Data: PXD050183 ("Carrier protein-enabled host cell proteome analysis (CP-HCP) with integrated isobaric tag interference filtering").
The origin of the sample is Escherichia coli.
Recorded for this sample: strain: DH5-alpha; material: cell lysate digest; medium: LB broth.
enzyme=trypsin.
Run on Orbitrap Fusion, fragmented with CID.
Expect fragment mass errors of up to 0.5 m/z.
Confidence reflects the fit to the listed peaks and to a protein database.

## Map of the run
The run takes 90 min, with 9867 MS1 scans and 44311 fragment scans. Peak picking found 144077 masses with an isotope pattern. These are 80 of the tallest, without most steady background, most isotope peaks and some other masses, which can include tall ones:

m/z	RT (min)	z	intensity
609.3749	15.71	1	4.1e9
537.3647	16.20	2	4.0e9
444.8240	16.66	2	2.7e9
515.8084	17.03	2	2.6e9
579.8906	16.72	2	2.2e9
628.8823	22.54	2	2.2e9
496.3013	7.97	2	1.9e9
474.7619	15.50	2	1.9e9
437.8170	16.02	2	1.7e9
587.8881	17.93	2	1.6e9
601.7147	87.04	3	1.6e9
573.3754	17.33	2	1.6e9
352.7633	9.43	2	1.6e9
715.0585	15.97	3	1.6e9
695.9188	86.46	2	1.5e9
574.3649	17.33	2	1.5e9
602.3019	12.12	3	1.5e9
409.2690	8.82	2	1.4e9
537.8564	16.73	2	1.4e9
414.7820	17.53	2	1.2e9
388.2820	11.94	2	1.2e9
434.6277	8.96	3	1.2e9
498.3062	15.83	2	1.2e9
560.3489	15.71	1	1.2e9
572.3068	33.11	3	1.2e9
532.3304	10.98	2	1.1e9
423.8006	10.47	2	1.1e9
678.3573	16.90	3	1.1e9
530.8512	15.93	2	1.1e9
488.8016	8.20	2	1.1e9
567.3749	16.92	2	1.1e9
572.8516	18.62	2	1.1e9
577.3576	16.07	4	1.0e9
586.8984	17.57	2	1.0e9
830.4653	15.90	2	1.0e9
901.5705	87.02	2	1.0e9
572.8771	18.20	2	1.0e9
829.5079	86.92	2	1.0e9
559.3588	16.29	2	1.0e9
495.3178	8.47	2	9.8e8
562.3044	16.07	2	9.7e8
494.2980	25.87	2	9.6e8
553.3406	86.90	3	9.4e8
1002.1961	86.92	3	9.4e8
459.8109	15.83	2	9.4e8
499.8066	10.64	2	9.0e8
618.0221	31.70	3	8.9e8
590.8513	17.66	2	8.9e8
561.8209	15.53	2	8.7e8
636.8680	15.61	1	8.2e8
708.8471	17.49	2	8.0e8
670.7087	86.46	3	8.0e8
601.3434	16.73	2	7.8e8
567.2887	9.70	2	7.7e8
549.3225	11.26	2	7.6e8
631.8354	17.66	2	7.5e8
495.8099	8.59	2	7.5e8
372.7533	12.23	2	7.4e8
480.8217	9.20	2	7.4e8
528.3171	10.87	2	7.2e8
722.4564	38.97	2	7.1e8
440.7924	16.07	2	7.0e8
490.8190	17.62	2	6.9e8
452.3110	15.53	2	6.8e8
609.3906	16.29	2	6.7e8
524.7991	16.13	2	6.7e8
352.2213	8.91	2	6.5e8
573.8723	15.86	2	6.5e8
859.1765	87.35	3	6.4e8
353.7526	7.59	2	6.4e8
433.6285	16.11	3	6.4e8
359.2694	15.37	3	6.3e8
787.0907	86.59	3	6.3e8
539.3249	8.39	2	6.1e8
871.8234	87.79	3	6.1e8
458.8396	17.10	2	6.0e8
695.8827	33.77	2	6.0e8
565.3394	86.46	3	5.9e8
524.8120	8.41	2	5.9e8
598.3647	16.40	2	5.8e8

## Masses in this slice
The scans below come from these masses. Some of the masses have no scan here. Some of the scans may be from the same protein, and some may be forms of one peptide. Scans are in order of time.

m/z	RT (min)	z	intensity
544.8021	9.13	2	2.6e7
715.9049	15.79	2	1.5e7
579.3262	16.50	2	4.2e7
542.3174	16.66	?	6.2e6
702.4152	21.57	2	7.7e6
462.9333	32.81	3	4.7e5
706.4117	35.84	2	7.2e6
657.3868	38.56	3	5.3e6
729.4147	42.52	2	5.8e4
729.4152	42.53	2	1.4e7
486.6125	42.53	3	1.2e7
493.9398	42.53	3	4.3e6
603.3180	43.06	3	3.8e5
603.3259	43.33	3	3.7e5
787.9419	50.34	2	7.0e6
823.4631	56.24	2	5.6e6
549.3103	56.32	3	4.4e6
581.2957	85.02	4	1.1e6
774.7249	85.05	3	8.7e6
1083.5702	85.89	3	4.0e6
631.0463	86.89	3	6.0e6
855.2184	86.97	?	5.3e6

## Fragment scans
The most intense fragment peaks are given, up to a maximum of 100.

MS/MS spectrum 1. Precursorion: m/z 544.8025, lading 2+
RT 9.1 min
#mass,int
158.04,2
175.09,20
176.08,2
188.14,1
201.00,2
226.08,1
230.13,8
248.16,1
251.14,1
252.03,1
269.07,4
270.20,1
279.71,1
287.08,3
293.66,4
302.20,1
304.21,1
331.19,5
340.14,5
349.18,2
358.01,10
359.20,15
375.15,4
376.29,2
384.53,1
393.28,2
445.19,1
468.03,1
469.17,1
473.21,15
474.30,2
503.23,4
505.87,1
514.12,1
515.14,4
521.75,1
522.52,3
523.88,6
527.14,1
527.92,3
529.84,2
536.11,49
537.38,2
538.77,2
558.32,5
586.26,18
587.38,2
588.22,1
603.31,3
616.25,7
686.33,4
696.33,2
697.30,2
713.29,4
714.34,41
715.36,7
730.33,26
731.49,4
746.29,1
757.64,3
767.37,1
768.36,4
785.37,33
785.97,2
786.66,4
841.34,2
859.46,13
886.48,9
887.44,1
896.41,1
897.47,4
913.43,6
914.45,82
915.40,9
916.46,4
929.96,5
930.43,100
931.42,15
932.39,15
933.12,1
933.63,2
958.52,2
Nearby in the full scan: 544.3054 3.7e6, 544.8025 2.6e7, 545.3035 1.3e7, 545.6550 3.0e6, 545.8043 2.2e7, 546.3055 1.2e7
Annotated peaks:
- y1 +R, 175.09
- y3 +AE, 375.15
- y4 +Q, 503.23
- y5 +L, 616.25
- y6 +N, 730.33
- b1 +[TMT6plex]-E, 359.20
- b2 +N, 473.21
- b3 +L, 586.26
- b4 +Q, 714.34
- b5 +A, 785.37
- b6 +E, 914.45
- y2-NH3, 287.08
- y6-NH3, 713.29
- b5-NH3, 768.36
- b6-NH3, 897.47
- a1, 331.19
- a3, 558.32
- a4, 686.33
- a6, 886.48
- precursor-H2O++, 536.11
- b2 isotope, 474.30
- b3 isotope, 587.38
- b4 isotope, 715.36
- y6 isotope, 731.49
- b6 isotope, 915.40
Sequences that fit: {"[TMT6plex]-ENLQAER": "very strong"}
Source protein: Serine--tRNA ligase (serS, P0A8L3)

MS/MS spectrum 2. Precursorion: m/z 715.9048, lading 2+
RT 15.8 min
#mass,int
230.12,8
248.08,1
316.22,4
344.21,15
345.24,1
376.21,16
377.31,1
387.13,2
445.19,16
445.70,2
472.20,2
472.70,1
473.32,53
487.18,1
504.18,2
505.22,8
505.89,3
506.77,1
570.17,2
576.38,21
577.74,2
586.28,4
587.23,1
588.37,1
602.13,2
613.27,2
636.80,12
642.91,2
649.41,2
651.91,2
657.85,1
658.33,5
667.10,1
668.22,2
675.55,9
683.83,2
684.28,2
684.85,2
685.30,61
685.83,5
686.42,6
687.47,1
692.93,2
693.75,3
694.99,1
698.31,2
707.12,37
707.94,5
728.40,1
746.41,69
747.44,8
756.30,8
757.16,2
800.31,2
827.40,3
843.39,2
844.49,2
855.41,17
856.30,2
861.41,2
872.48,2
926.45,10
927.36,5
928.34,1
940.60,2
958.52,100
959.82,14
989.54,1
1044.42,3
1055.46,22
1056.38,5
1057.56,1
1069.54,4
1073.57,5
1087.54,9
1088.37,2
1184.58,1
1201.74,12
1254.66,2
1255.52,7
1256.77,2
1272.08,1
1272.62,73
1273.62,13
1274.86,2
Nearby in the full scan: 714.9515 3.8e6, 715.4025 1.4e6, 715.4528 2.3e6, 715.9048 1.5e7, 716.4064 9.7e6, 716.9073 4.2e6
Annotated peaks:
- y1 +K[TMT6plex], 376.21
- y2 +E, 505.22
- y3 +A, 576.38
- y4 +V, 675.55
- y5 +A, 746.41
- y6 +D, 861.41
- y7 +P, 958.52
- y8 +E, 1087.54
- b1 +[TMT6plex]-N, 344.21
- b2 +E, 473.32
- b3 +P, 570.17
- b4 +D, 685.30
- b5 +A, 756.30
- b6 +V, 855.41
- b7 +A, 926.45
- b8 +E, 1055.46
- y4-NH3, 658.33
- y8-H2O, 1069.54
- b4-NH3, 668.22
- a1, 316.22
- a2, 445.19
- a6, 827.40
- precursor-H2O++, 707.12
- y1 isotope, 377.31
- y5 isotope, 747.44
- b5 isotope, 757.16
- b6 isotope, 856.30
- b7 isotope, 927.36
- b8 isotope, 1056.38
- y8 isotope, 1088.37
Sequences that fit: {"[TMT6plex]-NEPDAVAEK[TMT6plex]": "very strong"}
Source protein: Serine--tRNA ligase (serS, P0A8L3)

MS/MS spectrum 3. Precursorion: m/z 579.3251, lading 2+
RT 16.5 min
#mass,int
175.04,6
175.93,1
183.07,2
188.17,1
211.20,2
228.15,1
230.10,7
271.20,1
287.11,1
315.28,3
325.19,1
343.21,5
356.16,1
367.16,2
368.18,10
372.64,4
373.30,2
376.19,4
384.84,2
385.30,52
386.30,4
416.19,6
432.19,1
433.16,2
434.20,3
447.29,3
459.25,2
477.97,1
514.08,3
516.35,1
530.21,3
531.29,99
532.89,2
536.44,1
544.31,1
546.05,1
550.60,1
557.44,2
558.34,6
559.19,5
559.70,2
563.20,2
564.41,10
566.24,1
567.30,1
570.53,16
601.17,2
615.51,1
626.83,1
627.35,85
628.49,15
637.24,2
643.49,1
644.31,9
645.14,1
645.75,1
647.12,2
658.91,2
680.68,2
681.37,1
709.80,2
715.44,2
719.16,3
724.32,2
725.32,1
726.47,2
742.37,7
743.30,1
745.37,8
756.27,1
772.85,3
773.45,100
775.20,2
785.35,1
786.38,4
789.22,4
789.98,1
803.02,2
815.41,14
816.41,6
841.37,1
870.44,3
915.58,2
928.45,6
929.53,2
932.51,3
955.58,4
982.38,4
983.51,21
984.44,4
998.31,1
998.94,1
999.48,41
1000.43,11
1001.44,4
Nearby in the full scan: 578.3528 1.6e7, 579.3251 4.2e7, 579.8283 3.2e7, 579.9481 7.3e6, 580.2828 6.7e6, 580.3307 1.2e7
Annotated peaks:
- y1 +R, 175.04
- y3 +PL, 385.30
- y5 +IE, 627.35
- y6 +D, 742.37
- b2 +[TMT6plex]-GE, 416.19
- b3 +D, 531.29
- b4 +I, 644.31
- b5 +E, 773.45
- b6 +P, 870.44
- b7 +L, 983.51
- y3-H2O, 367.16
- y3-NH3, 368.18
- a5, 745.37
- precursor-H2O++, 570.53
- y3 isotope, 386.30
- y5 isotope, 628.49
- b4 isotope, 645.14
- y6 isotope, 743.30
- b7 isotope, 984.44
Sequences that fit: {"[TMT6plex]-GEDIEPLR": "very strong"}
Source protein: Serine--tRNA ligase (serS, P0A8L3)

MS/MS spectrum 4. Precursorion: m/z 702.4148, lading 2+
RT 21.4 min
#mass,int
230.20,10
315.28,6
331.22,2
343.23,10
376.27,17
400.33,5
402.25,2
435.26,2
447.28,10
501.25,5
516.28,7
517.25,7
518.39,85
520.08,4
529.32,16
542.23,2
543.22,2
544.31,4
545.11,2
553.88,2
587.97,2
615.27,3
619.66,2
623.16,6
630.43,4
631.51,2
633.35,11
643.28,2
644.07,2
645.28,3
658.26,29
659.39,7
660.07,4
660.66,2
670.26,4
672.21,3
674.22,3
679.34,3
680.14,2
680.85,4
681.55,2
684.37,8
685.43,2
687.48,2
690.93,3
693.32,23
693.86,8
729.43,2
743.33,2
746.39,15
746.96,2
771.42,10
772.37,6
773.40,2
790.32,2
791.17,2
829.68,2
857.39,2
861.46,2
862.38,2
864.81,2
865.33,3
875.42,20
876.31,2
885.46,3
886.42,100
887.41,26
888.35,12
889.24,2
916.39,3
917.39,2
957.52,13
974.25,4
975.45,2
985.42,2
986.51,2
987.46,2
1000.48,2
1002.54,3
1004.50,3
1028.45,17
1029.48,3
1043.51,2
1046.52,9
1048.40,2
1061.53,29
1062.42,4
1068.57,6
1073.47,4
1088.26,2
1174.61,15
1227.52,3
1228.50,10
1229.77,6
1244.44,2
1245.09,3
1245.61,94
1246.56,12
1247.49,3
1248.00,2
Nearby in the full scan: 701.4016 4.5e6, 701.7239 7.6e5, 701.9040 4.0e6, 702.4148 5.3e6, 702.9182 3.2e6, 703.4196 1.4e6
Annotated peaks:
- y1 +K[TMT6plex], 376.27
- y2 +A, 447.28
- y3 +A, 518.39
- y4 +D, 633.35
- y5 +L, 746.39
- y6 +E, 875.42
- y7 +E, 1004.50
- y8 +G, 1061.53
- b1 +[TMT6plex]-L, 343.23
- b2 +G, 400.33
- b3 +E, 529.32
- b4 +E, 658.26
- b5 +L, 771.42
- b6 +D, 886.42
- b7 +A, 957.52
- b8 +A, 1028.45
- y4-H2O, 615.27
- a1, 315.28
- precursor-H2O++, 693.32
- b4 isotope, 659.39
- b5 isotope, 772.37
- y6 isotope, 876.31
- b6 isotope, 887.41
- b8 isotope, 1029.48
- y8 isotope, 1062.42
Sequences that fit: {"[TMT6plex]-LGEELDAAK[TMT6plex]": "very strong"}
Source protein: Serine--tRNA ligase (serS, P0A8L3)

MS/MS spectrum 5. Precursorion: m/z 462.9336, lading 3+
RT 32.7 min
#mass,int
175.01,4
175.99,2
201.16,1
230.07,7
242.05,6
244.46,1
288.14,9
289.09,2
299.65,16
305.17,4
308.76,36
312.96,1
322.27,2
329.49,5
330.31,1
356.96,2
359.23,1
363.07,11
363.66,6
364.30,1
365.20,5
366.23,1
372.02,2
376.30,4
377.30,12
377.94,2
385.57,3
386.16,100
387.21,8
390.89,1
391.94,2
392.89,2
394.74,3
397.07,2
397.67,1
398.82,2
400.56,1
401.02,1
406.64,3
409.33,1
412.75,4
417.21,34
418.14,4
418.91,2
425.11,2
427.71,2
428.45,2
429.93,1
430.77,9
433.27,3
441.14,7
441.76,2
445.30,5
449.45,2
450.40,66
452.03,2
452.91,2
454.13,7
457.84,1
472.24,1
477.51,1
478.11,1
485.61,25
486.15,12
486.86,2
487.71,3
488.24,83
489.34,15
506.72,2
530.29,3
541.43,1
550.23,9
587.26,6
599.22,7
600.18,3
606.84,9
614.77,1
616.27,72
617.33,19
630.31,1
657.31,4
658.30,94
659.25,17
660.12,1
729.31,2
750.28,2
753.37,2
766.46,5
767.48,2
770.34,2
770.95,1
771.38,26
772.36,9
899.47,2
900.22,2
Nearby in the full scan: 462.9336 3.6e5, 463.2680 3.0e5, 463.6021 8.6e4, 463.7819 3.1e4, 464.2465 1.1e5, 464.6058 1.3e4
Annotated peaks:
- y1 +R, 175.01
- y2 +I, 288.14
- y3 +E, 417.21
- y4 +A, 488.24
- y5 +Q, 616.27
- y5++, 308.76
- y6 +L, 729.31
- y6++, 365.20
- b3 +[TMT6plex]-ELD, 587.26
- b4 +A, 658.30
- b5 +L, 771.38
- b5++, 386.16
- b6 +Q, 899.47
- b6++, 450.40
- b7++ +A, 485.61
- b8++ +E, 550.23
- b9++ +I, 606.84
- y5-H2O++, 299.65
- b5-H2O++, 377.30
- y3 isotope, 418.14
- y4 isotope, 489.34
- y5 isotope, 617.33
- b4 isotope, 659.25
- b5 isotope, 772.36
Sequences that fit: {"[TMT6plex]-ELDALQAEIR": "very strong"}
Source protein: Serine--tRNA ligase (serS, P0A8L3)

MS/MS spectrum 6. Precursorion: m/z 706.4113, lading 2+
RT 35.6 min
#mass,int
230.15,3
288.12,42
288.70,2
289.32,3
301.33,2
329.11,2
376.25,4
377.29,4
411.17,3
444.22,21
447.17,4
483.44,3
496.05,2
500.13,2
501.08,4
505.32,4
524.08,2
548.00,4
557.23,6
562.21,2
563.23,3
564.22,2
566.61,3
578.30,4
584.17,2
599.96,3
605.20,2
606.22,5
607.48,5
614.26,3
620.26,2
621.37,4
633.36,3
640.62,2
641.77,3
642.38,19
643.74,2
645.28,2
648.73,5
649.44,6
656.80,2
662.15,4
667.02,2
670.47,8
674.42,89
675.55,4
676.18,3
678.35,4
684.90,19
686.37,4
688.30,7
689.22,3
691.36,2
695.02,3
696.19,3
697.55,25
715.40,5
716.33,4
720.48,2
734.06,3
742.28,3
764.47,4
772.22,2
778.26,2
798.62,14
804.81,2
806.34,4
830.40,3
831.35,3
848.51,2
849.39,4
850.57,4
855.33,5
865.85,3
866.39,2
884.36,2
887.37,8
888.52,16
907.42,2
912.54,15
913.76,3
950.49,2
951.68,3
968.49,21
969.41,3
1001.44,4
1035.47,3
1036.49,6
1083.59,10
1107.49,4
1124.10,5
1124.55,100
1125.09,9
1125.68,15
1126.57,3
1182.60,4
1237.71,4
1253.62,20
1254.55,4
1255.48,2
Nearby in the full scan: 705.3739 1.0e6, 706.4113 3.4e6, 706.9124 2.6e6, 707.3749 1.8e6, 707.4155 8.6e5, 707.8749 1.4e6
Annotated peaks:
- y2 +IR, 288.12
- y4 +PD, 500.13
- y5 +N, 614.26
- y6 +Q, 742.28
- y7 +L, 855.33
- y8 +I, 968.49
- y9 +D, 1083.59
- b1 +[TMT6plex]-V, 329.11
- b2 +D, 444.22
- b3 +I, 557.23
- b4 +L, 670.47
- b5 +Q, 798.62
- b6 +N, 912.54
- b8 +PD, 1124.55
- b9 +I, 1237.71
- y8-H2O, 950.49
- b8-NH3, 1107.49
- a1, 301.33
- a4, 642.38
- precursor-H2O++, 697.55
- y8 isotope, 969.41
Sequences that fit: {"[TMT6plex]-VDILQNPDIR": "very strong"}
Source protein: Glutaredoxin 4 (grxD, P0AC71)

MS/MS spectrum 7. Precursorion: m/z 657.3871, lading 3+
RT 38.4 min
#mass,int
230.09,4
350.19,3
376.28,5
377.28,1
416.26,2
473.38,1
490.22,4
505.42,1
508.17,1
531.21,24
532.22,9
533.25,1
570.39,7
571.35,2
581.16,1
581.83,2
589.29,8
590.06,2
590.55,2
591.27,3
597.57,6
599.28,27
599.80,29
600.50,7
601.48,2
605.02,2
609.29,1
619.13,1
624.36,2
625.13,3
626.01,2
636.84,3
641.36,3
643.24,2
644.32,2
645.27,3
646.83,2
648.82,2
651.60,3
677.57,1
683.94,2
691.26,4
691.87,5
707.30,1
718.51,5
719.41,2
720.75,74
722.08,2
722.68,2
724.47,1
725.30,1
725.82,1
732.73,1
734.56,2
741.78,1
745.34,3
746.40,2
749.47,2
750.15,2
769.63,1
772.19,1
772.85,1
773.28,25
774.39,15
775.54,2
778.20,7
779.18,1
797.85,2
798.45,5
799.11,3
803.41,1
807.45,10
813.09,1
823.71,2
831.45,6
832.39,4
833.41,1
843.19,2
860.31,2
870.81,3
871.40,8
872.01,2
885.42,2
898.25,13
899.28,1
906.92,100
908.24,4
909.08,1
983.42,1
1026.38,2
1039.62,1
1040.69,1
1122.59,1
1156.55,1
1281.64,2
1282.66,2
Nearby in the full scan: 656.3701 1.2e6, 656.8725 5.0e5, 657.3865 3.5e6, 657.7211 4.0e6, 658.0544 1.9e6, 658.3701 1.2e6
Annotated peaks:
- y1 +K[TMT6plex], 376.28
- y2 +N, 490.22
- y3 +V, 589.29
- y4 +E, 718.51
- y5 +L, 831.45
- y8++ +PLR, 599.80
- y10++ +IE, 720.75
- b3 +[TMT6plex]-GED, 531.21
- b5 +IE, 773.28
- b8++ +PLR, 570.39
- b10++ +LE, 691.26
- a5, 745.34
- y1 isotope, 377.28
- b3 isotope, 532.22
- y4 isotope, 719.41
- b5 isotope, 774.39
Sequences that fit: {"[TMT6plex]-GEDIEPLRLEVNK[TMT6plex]": "very strong"}
Source protein: Serine--tRNA ligase (serS, P0A8L3)

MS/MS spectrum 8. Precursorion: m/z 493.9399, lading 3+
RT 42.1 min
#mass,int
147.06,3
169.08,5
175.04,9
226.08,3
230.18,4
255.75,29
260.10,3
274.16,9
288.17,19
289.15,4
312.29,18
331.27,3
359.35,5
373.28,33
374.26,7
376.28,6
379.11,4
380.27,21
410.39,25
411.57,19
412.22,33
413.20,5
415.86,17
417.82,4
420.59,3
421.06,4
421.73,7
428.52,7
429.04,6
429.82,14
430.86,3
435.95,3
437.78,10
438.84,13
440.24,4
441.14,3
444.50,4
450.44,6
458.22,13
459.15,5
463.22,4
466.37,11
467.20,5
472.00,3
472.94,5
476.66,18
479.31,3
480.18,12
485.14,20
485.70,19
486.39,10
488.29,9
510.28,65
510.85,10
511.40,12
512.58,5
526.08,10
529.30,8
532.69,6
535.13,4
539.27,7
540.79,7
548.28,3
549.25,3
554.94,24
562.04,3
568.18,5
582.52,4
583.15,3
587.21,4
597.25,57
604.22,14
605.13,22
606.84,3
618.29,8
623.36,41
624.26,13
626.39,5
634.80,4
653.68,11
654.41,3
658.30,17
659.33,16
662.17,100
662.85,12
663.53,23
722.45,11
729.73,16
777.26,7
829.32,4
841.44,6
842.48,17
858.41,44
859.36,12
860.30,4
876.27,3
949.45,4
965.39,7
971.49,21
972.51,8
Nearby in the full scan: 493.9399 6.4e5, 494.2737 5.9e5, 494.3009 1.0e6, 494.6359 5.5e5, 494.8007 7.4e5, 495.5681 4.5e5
Relative to scan 5, the neutral mass is about 93.02 Da heavier. Shared peaks include that scan's y1 and y2. Moved by the same mass, divided by the ion's charge: scan 5's b9++ to 653.68 (b10++ here), y3 to 510.28 (y4 here).
Annotated peaks:
- y1 +R, 175.04
- y2 +I, 288.17
- y4 +AE[Cation:Na], 510.28
- y4++, 255.75
- y6++ +LQ, 376.28
- y9++ +LDA, 526.08
- b4, 658.30
- b6 +AL, 842.48
- b6++, 421.73
- b7++ +Q, 485.70
- b9++ +AE[Cation:Na], 597.25
- b10++ +I, 653.68
- y7++ or b2-H2O, 412.22
Sequences that fit: {"[TMT6plex]-AELDALQAEIR, carrying a sodium ion in place of a proton (+21.982 Da) at an undetermined site": "strong"}
Source protein: Serine--tRNA ligase (serS, P0A8L3)

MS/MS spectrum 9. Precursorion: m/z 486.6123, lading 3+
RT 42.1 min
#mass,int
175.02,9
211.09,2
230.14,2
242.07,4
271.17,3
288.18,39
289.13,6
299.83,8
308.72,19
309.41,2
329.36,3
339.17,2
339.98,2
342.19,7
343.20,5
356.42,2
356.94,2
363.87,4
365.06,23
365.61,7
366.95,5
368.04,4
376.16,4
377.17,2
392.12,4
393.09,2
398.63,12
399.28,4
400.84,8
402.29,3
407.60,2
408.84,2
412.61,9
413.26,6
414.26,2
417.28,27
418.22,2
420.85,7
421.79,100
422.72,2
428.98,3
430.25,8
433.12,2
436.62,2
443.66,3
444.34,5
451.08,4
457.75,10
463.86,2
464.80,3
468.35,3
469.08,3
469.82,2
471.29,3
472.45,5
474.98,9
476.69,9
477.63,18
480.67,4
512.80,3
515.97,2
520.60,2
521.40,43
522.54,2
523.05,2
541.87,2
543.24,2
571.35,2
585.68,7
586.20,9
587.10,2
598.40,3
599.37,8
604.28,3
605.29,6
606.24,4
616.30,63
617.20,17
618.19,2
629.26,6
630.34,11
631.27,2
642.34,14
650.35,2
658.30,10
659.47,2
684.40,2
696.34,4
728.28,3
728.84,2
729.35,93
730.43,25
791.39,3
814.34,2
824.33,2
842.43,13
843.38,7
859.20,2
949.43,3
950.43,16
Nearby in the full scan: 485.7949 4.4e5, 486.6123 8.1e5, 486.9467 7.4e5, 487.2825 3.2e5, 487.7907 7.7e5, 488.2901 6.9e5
Compared with scan 8, this peptide measures about 21.98 Da lighter. Shared peaks include that scan's b4, b6, b6++, y1 and y2. Moved by the same mass, divided by the ion's charge: scan 8's b9++ to 586.20, b10++ to 642.34.
Annotated peaks:
- y1 +R, 175.02
- y2 +I, 288.18
- y3 +E, 417.28
- y5 +QA, 616.30
- y5++, 308.72
- y7++ +AL, 400.84
- b2 +[TMT6plex]-AE, 430.25
- b3 +L, 543.24
- b4 +D, 658.30
- b6 +AL, 842.43
- b6++, 421.79
- b8++ +QA, 521.40
- b9++ +E, 586.20
- b10++ +I, 642.34
- y2-NH3, 271.17
- y5-H2O++, 299.83
- b6-H2O++, 412.61
- b7-H2O++, 476.69
- a2, 402.29
- a4, 630.34
- y6++ or b5++, 365.06
- y6 or b5, 729.35
- y3 isotope, 418.22
- y5 isotope, 617.20
- b4 isotope, 659.47
- b6 isotope, 843.38
Sequences that fit: {"[TMT6plex]-AELDALQAEIR": "very strong"}
Source protein: Serine--tRNA ligase (serS, P0A8L3)

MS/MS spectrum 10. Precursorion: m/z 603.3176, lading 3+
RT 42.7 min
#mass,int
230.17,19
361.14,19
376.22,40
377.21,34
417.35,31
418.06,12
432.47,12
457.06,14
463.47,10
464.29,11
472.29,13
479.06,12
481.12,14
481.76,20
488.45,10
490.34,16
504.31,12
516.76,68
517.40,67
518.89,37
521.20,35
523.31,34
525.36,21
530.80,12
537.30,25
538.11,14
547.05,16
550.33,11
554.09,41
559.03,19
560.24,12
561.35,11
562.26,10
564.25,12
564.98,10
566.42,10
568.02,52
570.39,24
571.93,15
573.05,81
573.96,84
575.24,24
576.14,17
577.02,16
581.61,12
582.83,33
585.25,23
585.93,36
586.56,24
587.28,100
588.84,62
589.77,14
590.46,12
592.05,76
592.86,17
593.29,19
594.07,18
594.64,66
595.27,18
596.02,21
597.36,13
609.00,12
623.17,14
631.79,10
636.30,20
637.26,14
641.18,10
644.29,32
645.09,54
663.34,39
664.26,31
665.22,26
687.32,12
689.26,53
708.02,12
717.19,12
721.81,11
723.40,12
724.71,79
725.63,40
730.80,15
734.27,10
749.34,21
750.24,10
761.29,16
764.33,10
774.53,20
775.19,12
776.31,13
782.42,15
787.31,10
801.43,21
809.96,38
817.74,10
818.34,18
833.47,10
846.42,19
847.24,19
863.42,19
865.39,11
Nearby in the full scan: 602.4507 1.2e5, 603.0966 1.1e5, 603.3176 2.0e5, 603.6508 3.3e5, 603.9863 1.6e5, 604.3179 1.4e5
Annotated peaks:
- y3 +GER, 361.14
- y4 +C[Carbamidomethyl], 521.20
- y7 +LAA, 776.31
- y9++ +QA, 488.45
- b2 +[TMT6plex]-FS, 464.29
- b6, 833.47
- b8++ +QA, 516.76
- b10++ +LA, 609.00
- b11++ +A, 644.29
- b12++ +C[Carbamidomethyl], 724.71
- y5-NH3, 575.24
- b4 or y6, 663.34
Sequences that fit: {"[TMT6plex]-FSAQAVQALAAC[Carbamidomethyl]GER": "very strong"}
Source protein: Glutaredoxin 4 (grxD, P0AC71)

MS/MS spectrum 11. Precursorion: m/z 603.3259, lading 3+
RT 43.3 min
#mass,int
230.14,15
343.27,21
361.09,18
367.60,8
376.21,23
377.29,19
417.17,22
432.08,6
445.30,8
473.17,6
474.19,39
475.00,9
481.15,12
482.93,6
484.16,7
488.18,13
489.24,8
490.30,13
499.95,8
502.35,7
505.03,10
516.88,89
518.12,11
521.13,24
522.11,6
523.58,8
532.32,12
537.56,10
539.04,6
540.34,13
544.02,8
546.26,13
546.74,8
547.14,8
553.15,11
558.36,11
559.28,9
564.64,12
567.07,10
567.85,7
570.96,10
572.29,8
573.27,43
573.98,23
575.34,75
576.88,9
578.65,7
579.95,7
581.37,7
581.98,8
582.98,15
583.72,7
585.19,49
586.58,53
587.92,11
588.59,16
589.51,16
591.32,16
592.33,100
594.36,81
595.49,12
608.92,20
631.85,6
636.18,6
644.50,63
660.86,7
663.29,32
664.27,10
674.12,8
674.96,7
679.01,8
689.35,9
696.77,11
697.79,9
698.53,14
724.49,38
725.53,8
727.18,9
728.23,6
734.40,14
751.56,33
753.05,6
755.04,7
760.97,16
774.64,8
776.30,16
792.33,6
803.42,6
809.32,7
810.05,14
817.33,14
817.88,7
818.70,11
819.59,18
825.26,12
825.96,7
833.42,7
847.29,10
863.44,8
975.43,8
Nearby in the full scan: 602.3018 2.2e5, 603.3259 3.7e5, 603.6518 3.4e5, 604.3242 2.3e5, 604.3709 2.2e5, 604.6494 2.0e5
Same precursor as scan 10. The peaks in common include scan 10's b8++, b10++, b11++, b12++, y3, y4, y7 and y9++.
Annotated peaks:
- y3 +GER, 361.09
- y4 +C[Carbamidomethyl], 521.13
- y5 +A, 592.33
- y7 +LA, 776.30
- y8 +A, 847.29
- y9 +Q, 975.43
- y9++, 488.18
- b5, 734.40
- b6 +V, 833.42
- b7++ +Q, 481.15
- b8++ +A, 516.88
- b10++ +LA, 608.92
- b11++ +A, 644.50
- b12++ +C[Carbamidomethyl], 724.49
- b14++ +GE, 817.33
- y11++ or b9++, 573.27
- b4 or y6, 663.29
- y4 isotope, 522.11
Sequences that fit: {"[TMT6plex]-FSAQAVQALAAC[Carbamidomethyl]GER": "strong"}
Source protein: Glutaredoxin 4 (grxD, P0AC71)

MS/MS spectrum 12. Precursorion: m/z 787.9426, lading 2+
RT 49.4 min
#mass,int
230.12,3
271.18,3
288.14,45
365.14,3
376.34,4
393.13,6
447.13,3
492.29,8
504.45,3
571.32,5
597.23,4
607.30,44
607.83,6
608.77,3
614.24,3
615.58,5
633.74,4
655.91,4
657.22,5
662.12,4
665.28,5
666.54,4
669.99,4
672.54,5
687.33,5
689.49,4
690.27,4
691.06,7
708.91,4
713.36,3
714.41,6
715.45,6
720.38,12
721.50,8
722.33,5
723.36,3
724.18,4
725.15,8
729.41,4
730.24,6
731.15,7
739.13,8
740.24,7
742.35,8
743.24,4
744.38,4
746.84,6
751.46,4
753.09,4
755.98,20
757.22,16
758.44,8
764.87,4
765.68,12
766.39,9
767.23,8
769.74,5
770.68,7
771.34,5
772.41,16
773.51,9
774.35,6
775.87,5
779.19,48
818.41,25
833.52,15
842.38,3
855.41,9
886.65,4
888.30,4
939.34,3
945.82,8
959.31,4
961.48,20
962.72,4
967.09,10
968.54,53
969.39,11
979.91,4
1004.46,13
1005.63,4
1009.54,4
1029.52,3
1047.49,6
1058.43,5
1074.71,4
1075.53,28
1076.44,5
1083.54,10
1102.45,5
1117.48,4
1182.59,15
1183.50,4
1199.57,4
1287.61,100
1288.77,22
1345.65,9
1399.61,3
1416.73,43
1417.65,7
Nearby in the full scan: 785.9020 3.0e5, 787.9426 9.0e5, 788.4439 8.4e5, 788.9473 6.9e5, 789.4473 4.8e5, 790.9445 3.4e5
Against scan 6, this peptide measures about 163.06 Da heavier. Shared peaks include scan 6's y2, y5, y6, y7, y8 and y9. Shifted by that mass: that scan's b1 to 492.29 (b2 here), b2 to 607.30 (b3 here), b3 to 720.38 (b4 here), b4 to 833.52 (b5 here), b5 to 961.48 (b6 here).
Annotated peaks:
- y2 +IR, 288.14
- y5 +NPD, 614.24
- y6 +Q, 742.35
- y7 +L, 855.41
- y8 +I, 968.54
- y9 +D, 1083.54
- y10 +V, 1182.59
- b1 +[TMT6plex]-Y, 393.13
- b2 +V, 492.29
- b3 +D, 607.30
- b4 +I, 720.38
- b5 +L, 833.52
- b6 +Q, 961.48
- b7 +N, 1075.53
- b9 +PD, 1287.61
- y2-NH3, 271.18
- y5-NH3, 597.23
- b7-NH3, 1058.43
- a1, 365.14
- precursor-H2O++, 779.19
- y6 isotope, 743.24
- y8 isotope, 969.39
- b7 isotope, 1076.44
- y10 isotope, 1183.50
- b9 isotope, 1288.77
Sequences that fit: {"[TMT6plex]-YVDILQNPDIR": "very strong"}
Source protein: Glutaredoxin 4 (grxD, P0AC71)

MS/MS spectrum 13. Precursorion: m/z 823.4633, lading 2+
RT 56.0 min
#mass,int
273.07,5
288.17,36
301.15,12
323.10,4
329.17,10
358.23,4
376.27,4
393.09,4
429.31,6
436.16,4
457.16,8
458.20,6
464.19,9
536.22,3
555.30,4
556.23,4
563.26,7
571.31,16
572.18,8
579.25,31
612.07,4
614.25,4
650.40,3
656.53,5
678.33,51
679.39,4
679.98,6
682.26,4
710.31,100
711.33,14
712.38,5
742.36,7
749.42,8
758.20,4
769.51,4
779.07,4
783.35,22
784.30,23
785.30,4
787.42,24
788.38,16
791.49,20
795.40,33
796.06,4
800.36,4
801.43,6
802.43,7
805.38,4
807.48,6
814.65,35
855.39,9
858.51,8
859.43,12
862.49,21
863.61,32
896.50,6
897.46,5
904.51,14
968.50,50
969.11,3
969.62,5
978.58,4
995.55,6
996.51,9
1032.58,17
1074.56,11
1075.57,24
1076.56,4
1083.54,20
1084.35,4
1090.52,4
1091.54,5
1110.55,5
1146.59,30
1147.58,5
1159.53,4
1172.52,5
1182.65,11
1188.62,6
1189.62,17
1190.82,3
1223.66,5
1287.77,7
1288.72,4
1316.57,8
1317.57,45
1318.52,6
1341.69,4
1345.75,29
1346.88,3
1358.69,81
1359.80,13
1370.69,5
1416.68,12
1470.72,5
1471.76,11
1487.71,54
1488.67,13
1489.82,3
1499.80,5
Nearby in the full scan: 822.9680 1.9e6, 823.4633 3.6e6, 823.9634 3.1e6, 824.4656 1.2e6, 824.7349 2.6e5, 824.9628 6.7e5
Compared with scan 12, the neutral mass is about 71.04 Da heavier. Shared peaks include that scan's y2, y5, y6, y7, y8, y9 and y10. Shifted by that mass: that scan's b1 to 464.19 (b2 here), b2 to 563.26 (b3 here), b3 to 678.33 (b4 here), b4 to 791.49 (b5 here), b5 to 904.51 (b6 here).
Annotated peaks:
- y2 +IR, 288.17
- y5 +NPD, 614.25
- y6 +Q, 742.36
- y7 +L, 855.39
- y8 +I, 968.50
- y9 +D, 1083.54
- y10 +V, 1182.65
- y11 +Y, 1345.75
- b1 +[TMT6plex]-A, 301.15
- b2 +Y, 464.19
- b3 +V, 563.26
- b4 +D, 678.33
- b5 +I, 791.49
- b6 +L, 904.51
- b7 +Q, 1032.58
- b8 +N, 1146.59
- b10 +PD, 1358.69
- b11 +I, 1471.76
- b10-NH3, 1341.69
- a2, 436.16
- a4, 650.40
- precursor-H2O++, 814.65
- b4 isotope, 679.39
- y9 isotope, 1084.35
- b8 isotope, 1147.58
- y11 isotope, 1346.88
- b10 isotope, 1359.80
Sequences that fit: {"[TMT6plex]-AYVDILQNPDIR": "very strong"}
Source protein: Glutaredoxin 4 (grxD, P0AC71)

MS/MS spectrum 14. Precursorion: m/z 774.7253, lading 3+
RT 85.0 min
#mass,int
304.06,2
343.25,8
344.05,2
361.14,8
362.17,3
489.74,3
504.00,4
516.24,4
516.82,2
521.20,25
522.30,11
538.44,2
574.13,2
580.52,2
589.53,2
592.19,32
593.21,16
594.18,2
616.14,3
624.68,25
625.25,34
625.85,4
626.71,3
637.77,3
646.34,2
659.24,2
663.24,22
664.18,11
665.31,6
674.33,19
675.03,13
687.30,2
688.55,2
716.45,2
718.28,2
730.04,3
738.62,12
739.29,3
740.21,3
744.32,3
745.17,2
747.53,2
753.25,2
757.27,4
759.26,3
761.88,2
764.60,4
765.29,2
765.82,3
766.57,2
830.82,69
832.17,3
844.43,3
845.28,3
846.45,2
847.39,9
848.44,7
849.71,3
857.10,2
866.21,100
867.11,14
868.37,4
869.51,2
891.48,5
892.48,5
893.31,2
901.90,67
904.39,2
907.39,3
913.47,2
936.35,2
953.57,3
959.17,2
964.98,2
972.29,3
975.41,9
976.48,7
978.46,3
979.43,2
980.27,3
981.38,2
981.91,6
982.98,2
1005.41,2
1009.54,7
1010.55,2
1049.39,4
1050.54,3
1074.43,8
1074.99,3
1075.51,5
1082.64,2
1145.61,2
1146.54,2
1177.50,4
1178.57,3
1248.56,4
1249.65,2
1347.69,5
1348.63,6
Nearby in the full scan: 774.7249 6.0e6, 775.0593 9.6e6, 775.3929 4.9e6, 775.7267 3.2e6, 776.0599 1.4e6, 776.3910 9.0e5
Relative to scan 11, this peptide measures about 514.20 Da heavier. The peaks in common include scan 11's y3, y4, y5, y8 and y9. Shifted by that mass, divided by the ion's charge: that scan's b5 to 1248.56 (b10 here), b6 to 1347.69 (b11 here), b7++ to 738.62 (b12++ here), b10++ to 866.21 (b15++ here), b11++ to 901.90 (b16++ here).
Annotated peaks:
- y3 +GER, 361.14
- y4 +C[Carbamidomethyl], 521.20
- y5 +A, 592.19
- y6 +A, 663.24
- y8 +AL, 847.39
- y9 +Q, 975.41
- y11 +AV, 1145.61
- b1 +[TMT6plex]-L, 343.25
- b4 +PSC[Carbamidomethyl], 687.30
- b5 +G, 744.32
- b6 +F, 891.48
- b7 +S, 978.46
- b8 +A, 1049.39
- b9 +Q, 1177.50
- b10 +A, 1248.56
- b10++, 625.25
- b11 +V, 1347.69
- b11++, 674.33
- b12++ +Q, 738.62
- b14++ +AL, 830.82
- b15++ +A, 866.21
- b16++ +A, 901.90
- y7-NH3, 759.26
- y3 isotope, 362.17
- y4 isotope, 522.30
- y5 isotope, 593.21
- y6 isotope, 664.18
- b5 isotope, 745.17
- b8 isotope, 1050.54
- y11 isotope, 1146.54
- b9 isotope, 1178.57
- b10 isotope, 1249.65
Sequences that fit: {"[TMT6plex]-LPSC[Carbamidomethyl]GFSAQAVQALAAC[Carbamidomethyl]GER": "very strong"}
Source protein: Glutaredoxin 4 (grxD, P0AC71)

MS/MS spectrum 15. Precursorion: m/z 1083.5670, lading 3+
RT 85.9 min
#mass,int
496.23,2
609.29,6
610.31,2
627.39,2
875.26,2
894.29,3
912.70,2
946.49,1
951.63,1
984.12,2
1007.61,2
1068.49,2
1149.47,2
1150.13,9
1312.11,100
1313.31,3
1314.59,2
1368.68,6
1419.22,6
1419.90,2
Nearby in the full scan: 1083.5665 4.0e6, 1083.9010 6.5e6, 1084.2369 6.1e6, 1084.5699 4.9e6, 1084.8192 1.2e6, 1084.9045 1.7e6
Annotated peaks:
- y14++, 894.29
- y22++, 1312.11
- y23++ +I, 1368.68
- y24++ +T, 1419.22
- b6, 627.39
- b9 +PNL, 951.63
- b5-H2O, 496.23
- b6-H2O, 609.29
- b6-H2O isotope, 610.31
Sequences that fit: {"DIALTIPNLPADEVPVGK[TMT6plex]DENDNVEVSR": "weak"}
Source protein: Serine--tRNA ligase (serS, P0A8L3), if the peptide is right

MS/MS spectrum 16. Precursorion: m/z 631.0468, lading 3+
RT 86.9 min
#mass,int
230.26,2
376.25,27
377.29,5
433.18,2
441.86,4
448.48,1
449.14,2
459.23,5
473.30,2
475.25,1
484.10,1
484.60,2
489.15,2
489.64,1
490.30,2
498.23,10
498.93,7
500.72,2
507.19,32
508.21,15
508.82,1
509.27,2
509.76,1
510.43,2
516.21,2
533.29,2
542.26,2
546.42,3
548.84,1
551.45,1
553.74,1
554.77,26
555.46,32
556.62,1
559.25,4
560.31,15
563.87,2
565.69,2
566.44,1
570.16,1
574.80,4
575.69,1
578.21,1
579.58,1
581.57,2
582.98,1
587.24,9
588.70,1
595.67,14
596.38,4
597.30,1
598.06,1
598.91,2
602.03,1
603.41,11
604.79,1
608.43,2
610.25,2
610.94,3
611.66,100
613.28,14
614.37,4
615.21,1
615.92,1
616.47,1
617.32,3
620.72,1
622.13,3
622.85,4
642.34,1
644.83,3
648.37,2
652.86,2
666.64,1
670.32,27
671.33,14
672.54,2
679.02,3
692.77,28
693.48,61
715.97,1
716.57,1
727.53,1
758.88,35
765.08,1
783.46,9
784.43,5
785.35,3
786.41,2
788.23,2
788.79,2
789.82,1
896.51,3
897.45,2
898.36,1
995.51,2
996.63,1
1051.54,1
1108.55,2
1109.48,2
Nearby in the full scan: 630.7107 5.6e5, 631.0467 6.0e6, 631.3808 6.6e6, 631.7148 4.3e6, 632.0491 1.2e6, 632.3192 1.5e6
Annotated peaks:
- y1 +K[TMT6plex], 376.25
- y2 +M, 507.19
- y3 +Y, 670.32
- y4 +L, 783.46
- y5 +L, 896.51
- y8++ +NPI, 610.94
- b3 +[TMT6plex]-QIA, 542.26
- b6++ +ENP, 441.86
- b7 +I, 995.51
- b7++, 498.23
- b8++ +L, 554.77
- b9++ +L, 611.66
- b10++ +Y, 692.77
- b11++ +M, 758.88
- y1 isotope, 377.29
- y2 isotope, 508.21
- y4 isotope, 784.43
- b7 isotope, 996.63
Sequences that fit: {"[TMT6plex]-QIAENPILLYMK[TMT6plex]": "very strong"}
Source protein: Glutaredoxin 4 (grxD, P0AC71)

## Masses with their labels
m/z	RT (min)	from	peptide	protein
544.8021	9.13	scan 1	[TMT6plex]-ENLQAER	serS
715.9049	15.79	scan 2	[TMT6plex]-NEPDAVAEK[TMT6plex]	serS
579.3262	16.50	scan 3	[TMT6plex]-GEDIEPLR	serS
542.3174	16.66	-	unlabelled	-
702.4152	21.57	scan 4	[TMT6plex]-LGEELDAAK[TMT6plex]	serS
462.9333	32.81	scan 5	[TMT6plex]-ELDALQAEIR	serS
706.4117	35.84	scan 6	[TMT6plex]-VDILQNPDIR	grxD
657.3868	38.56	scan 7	[TMT6plex]-GEDIEPLRLEVNK[TMT6plex]	serS
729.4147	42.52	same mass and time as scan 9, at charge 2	[TMT6plex]-AELDALQAEIR	serS
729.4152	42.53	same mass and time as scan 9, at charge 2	[TMT6plex]-AELDALQAEIR	serS
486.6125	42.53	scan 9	[TMT6plex]-AELDALQAEIR	serS
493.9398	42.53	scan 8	[TMT6plex]-AELDALQAEIR with a sodium ion in place of a proton (+21.982 Da) (unlocalised)	serS
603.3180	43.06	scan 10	[TMT6plex]-FSAQAVQALAAC[Carbamidomethyl]GER	grxD
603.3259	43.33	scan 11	[TMT6plex]-FSAQAVQALAAC[Carbamidomethyl]GER	grxD
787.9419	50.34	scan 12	[TMT6plex]-YVDILQNPDIR	grxD
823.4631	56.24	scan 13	[TMT6plex]-AYVDILQNPDIR	grxD
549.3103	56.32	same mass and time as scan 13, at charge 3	[TMT6plex]-AYVDILQNPDIR	grxD
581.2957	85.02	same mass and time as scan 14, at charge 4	[TMT6plex]-LPSC[Carbamidomethyl]GFSAQAVQALAAC[Carbamidomethyl]GER	grxD
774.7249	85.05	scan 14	[TMT6plex]-LPSC[Carbamidomethyl]GFSAQAVQALAAC[Carbamidomethyl]GER	grxD
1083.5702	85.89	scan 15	DIALTIPNLPADEVPVGK[TMT6plex]DENDNVEVSR (uncertain)	serS, if the peptide is right
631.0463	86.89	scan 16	[TMT6plex]-QIAENPILLYMK[TMT6plex]	grxD
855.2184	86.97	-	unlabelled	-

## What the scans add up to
- Scans 1, 2, 3, 4, 5, 7, 8 and 9: 7 peptides of Serine--tRNA ligase (serS, P0A8L3). These scans cover residues 9-17, 45-51 and 65-97 of its 430 residues. Scan 15 may belong here too.
- Scans 6, 10, 11, 12, 13, 14 and 16: 6 peptides of Glutaredoxin 4 (grxD, P0AC71). These scans cover residues 11-22, 27-46 and 48-59 of its 115 residues.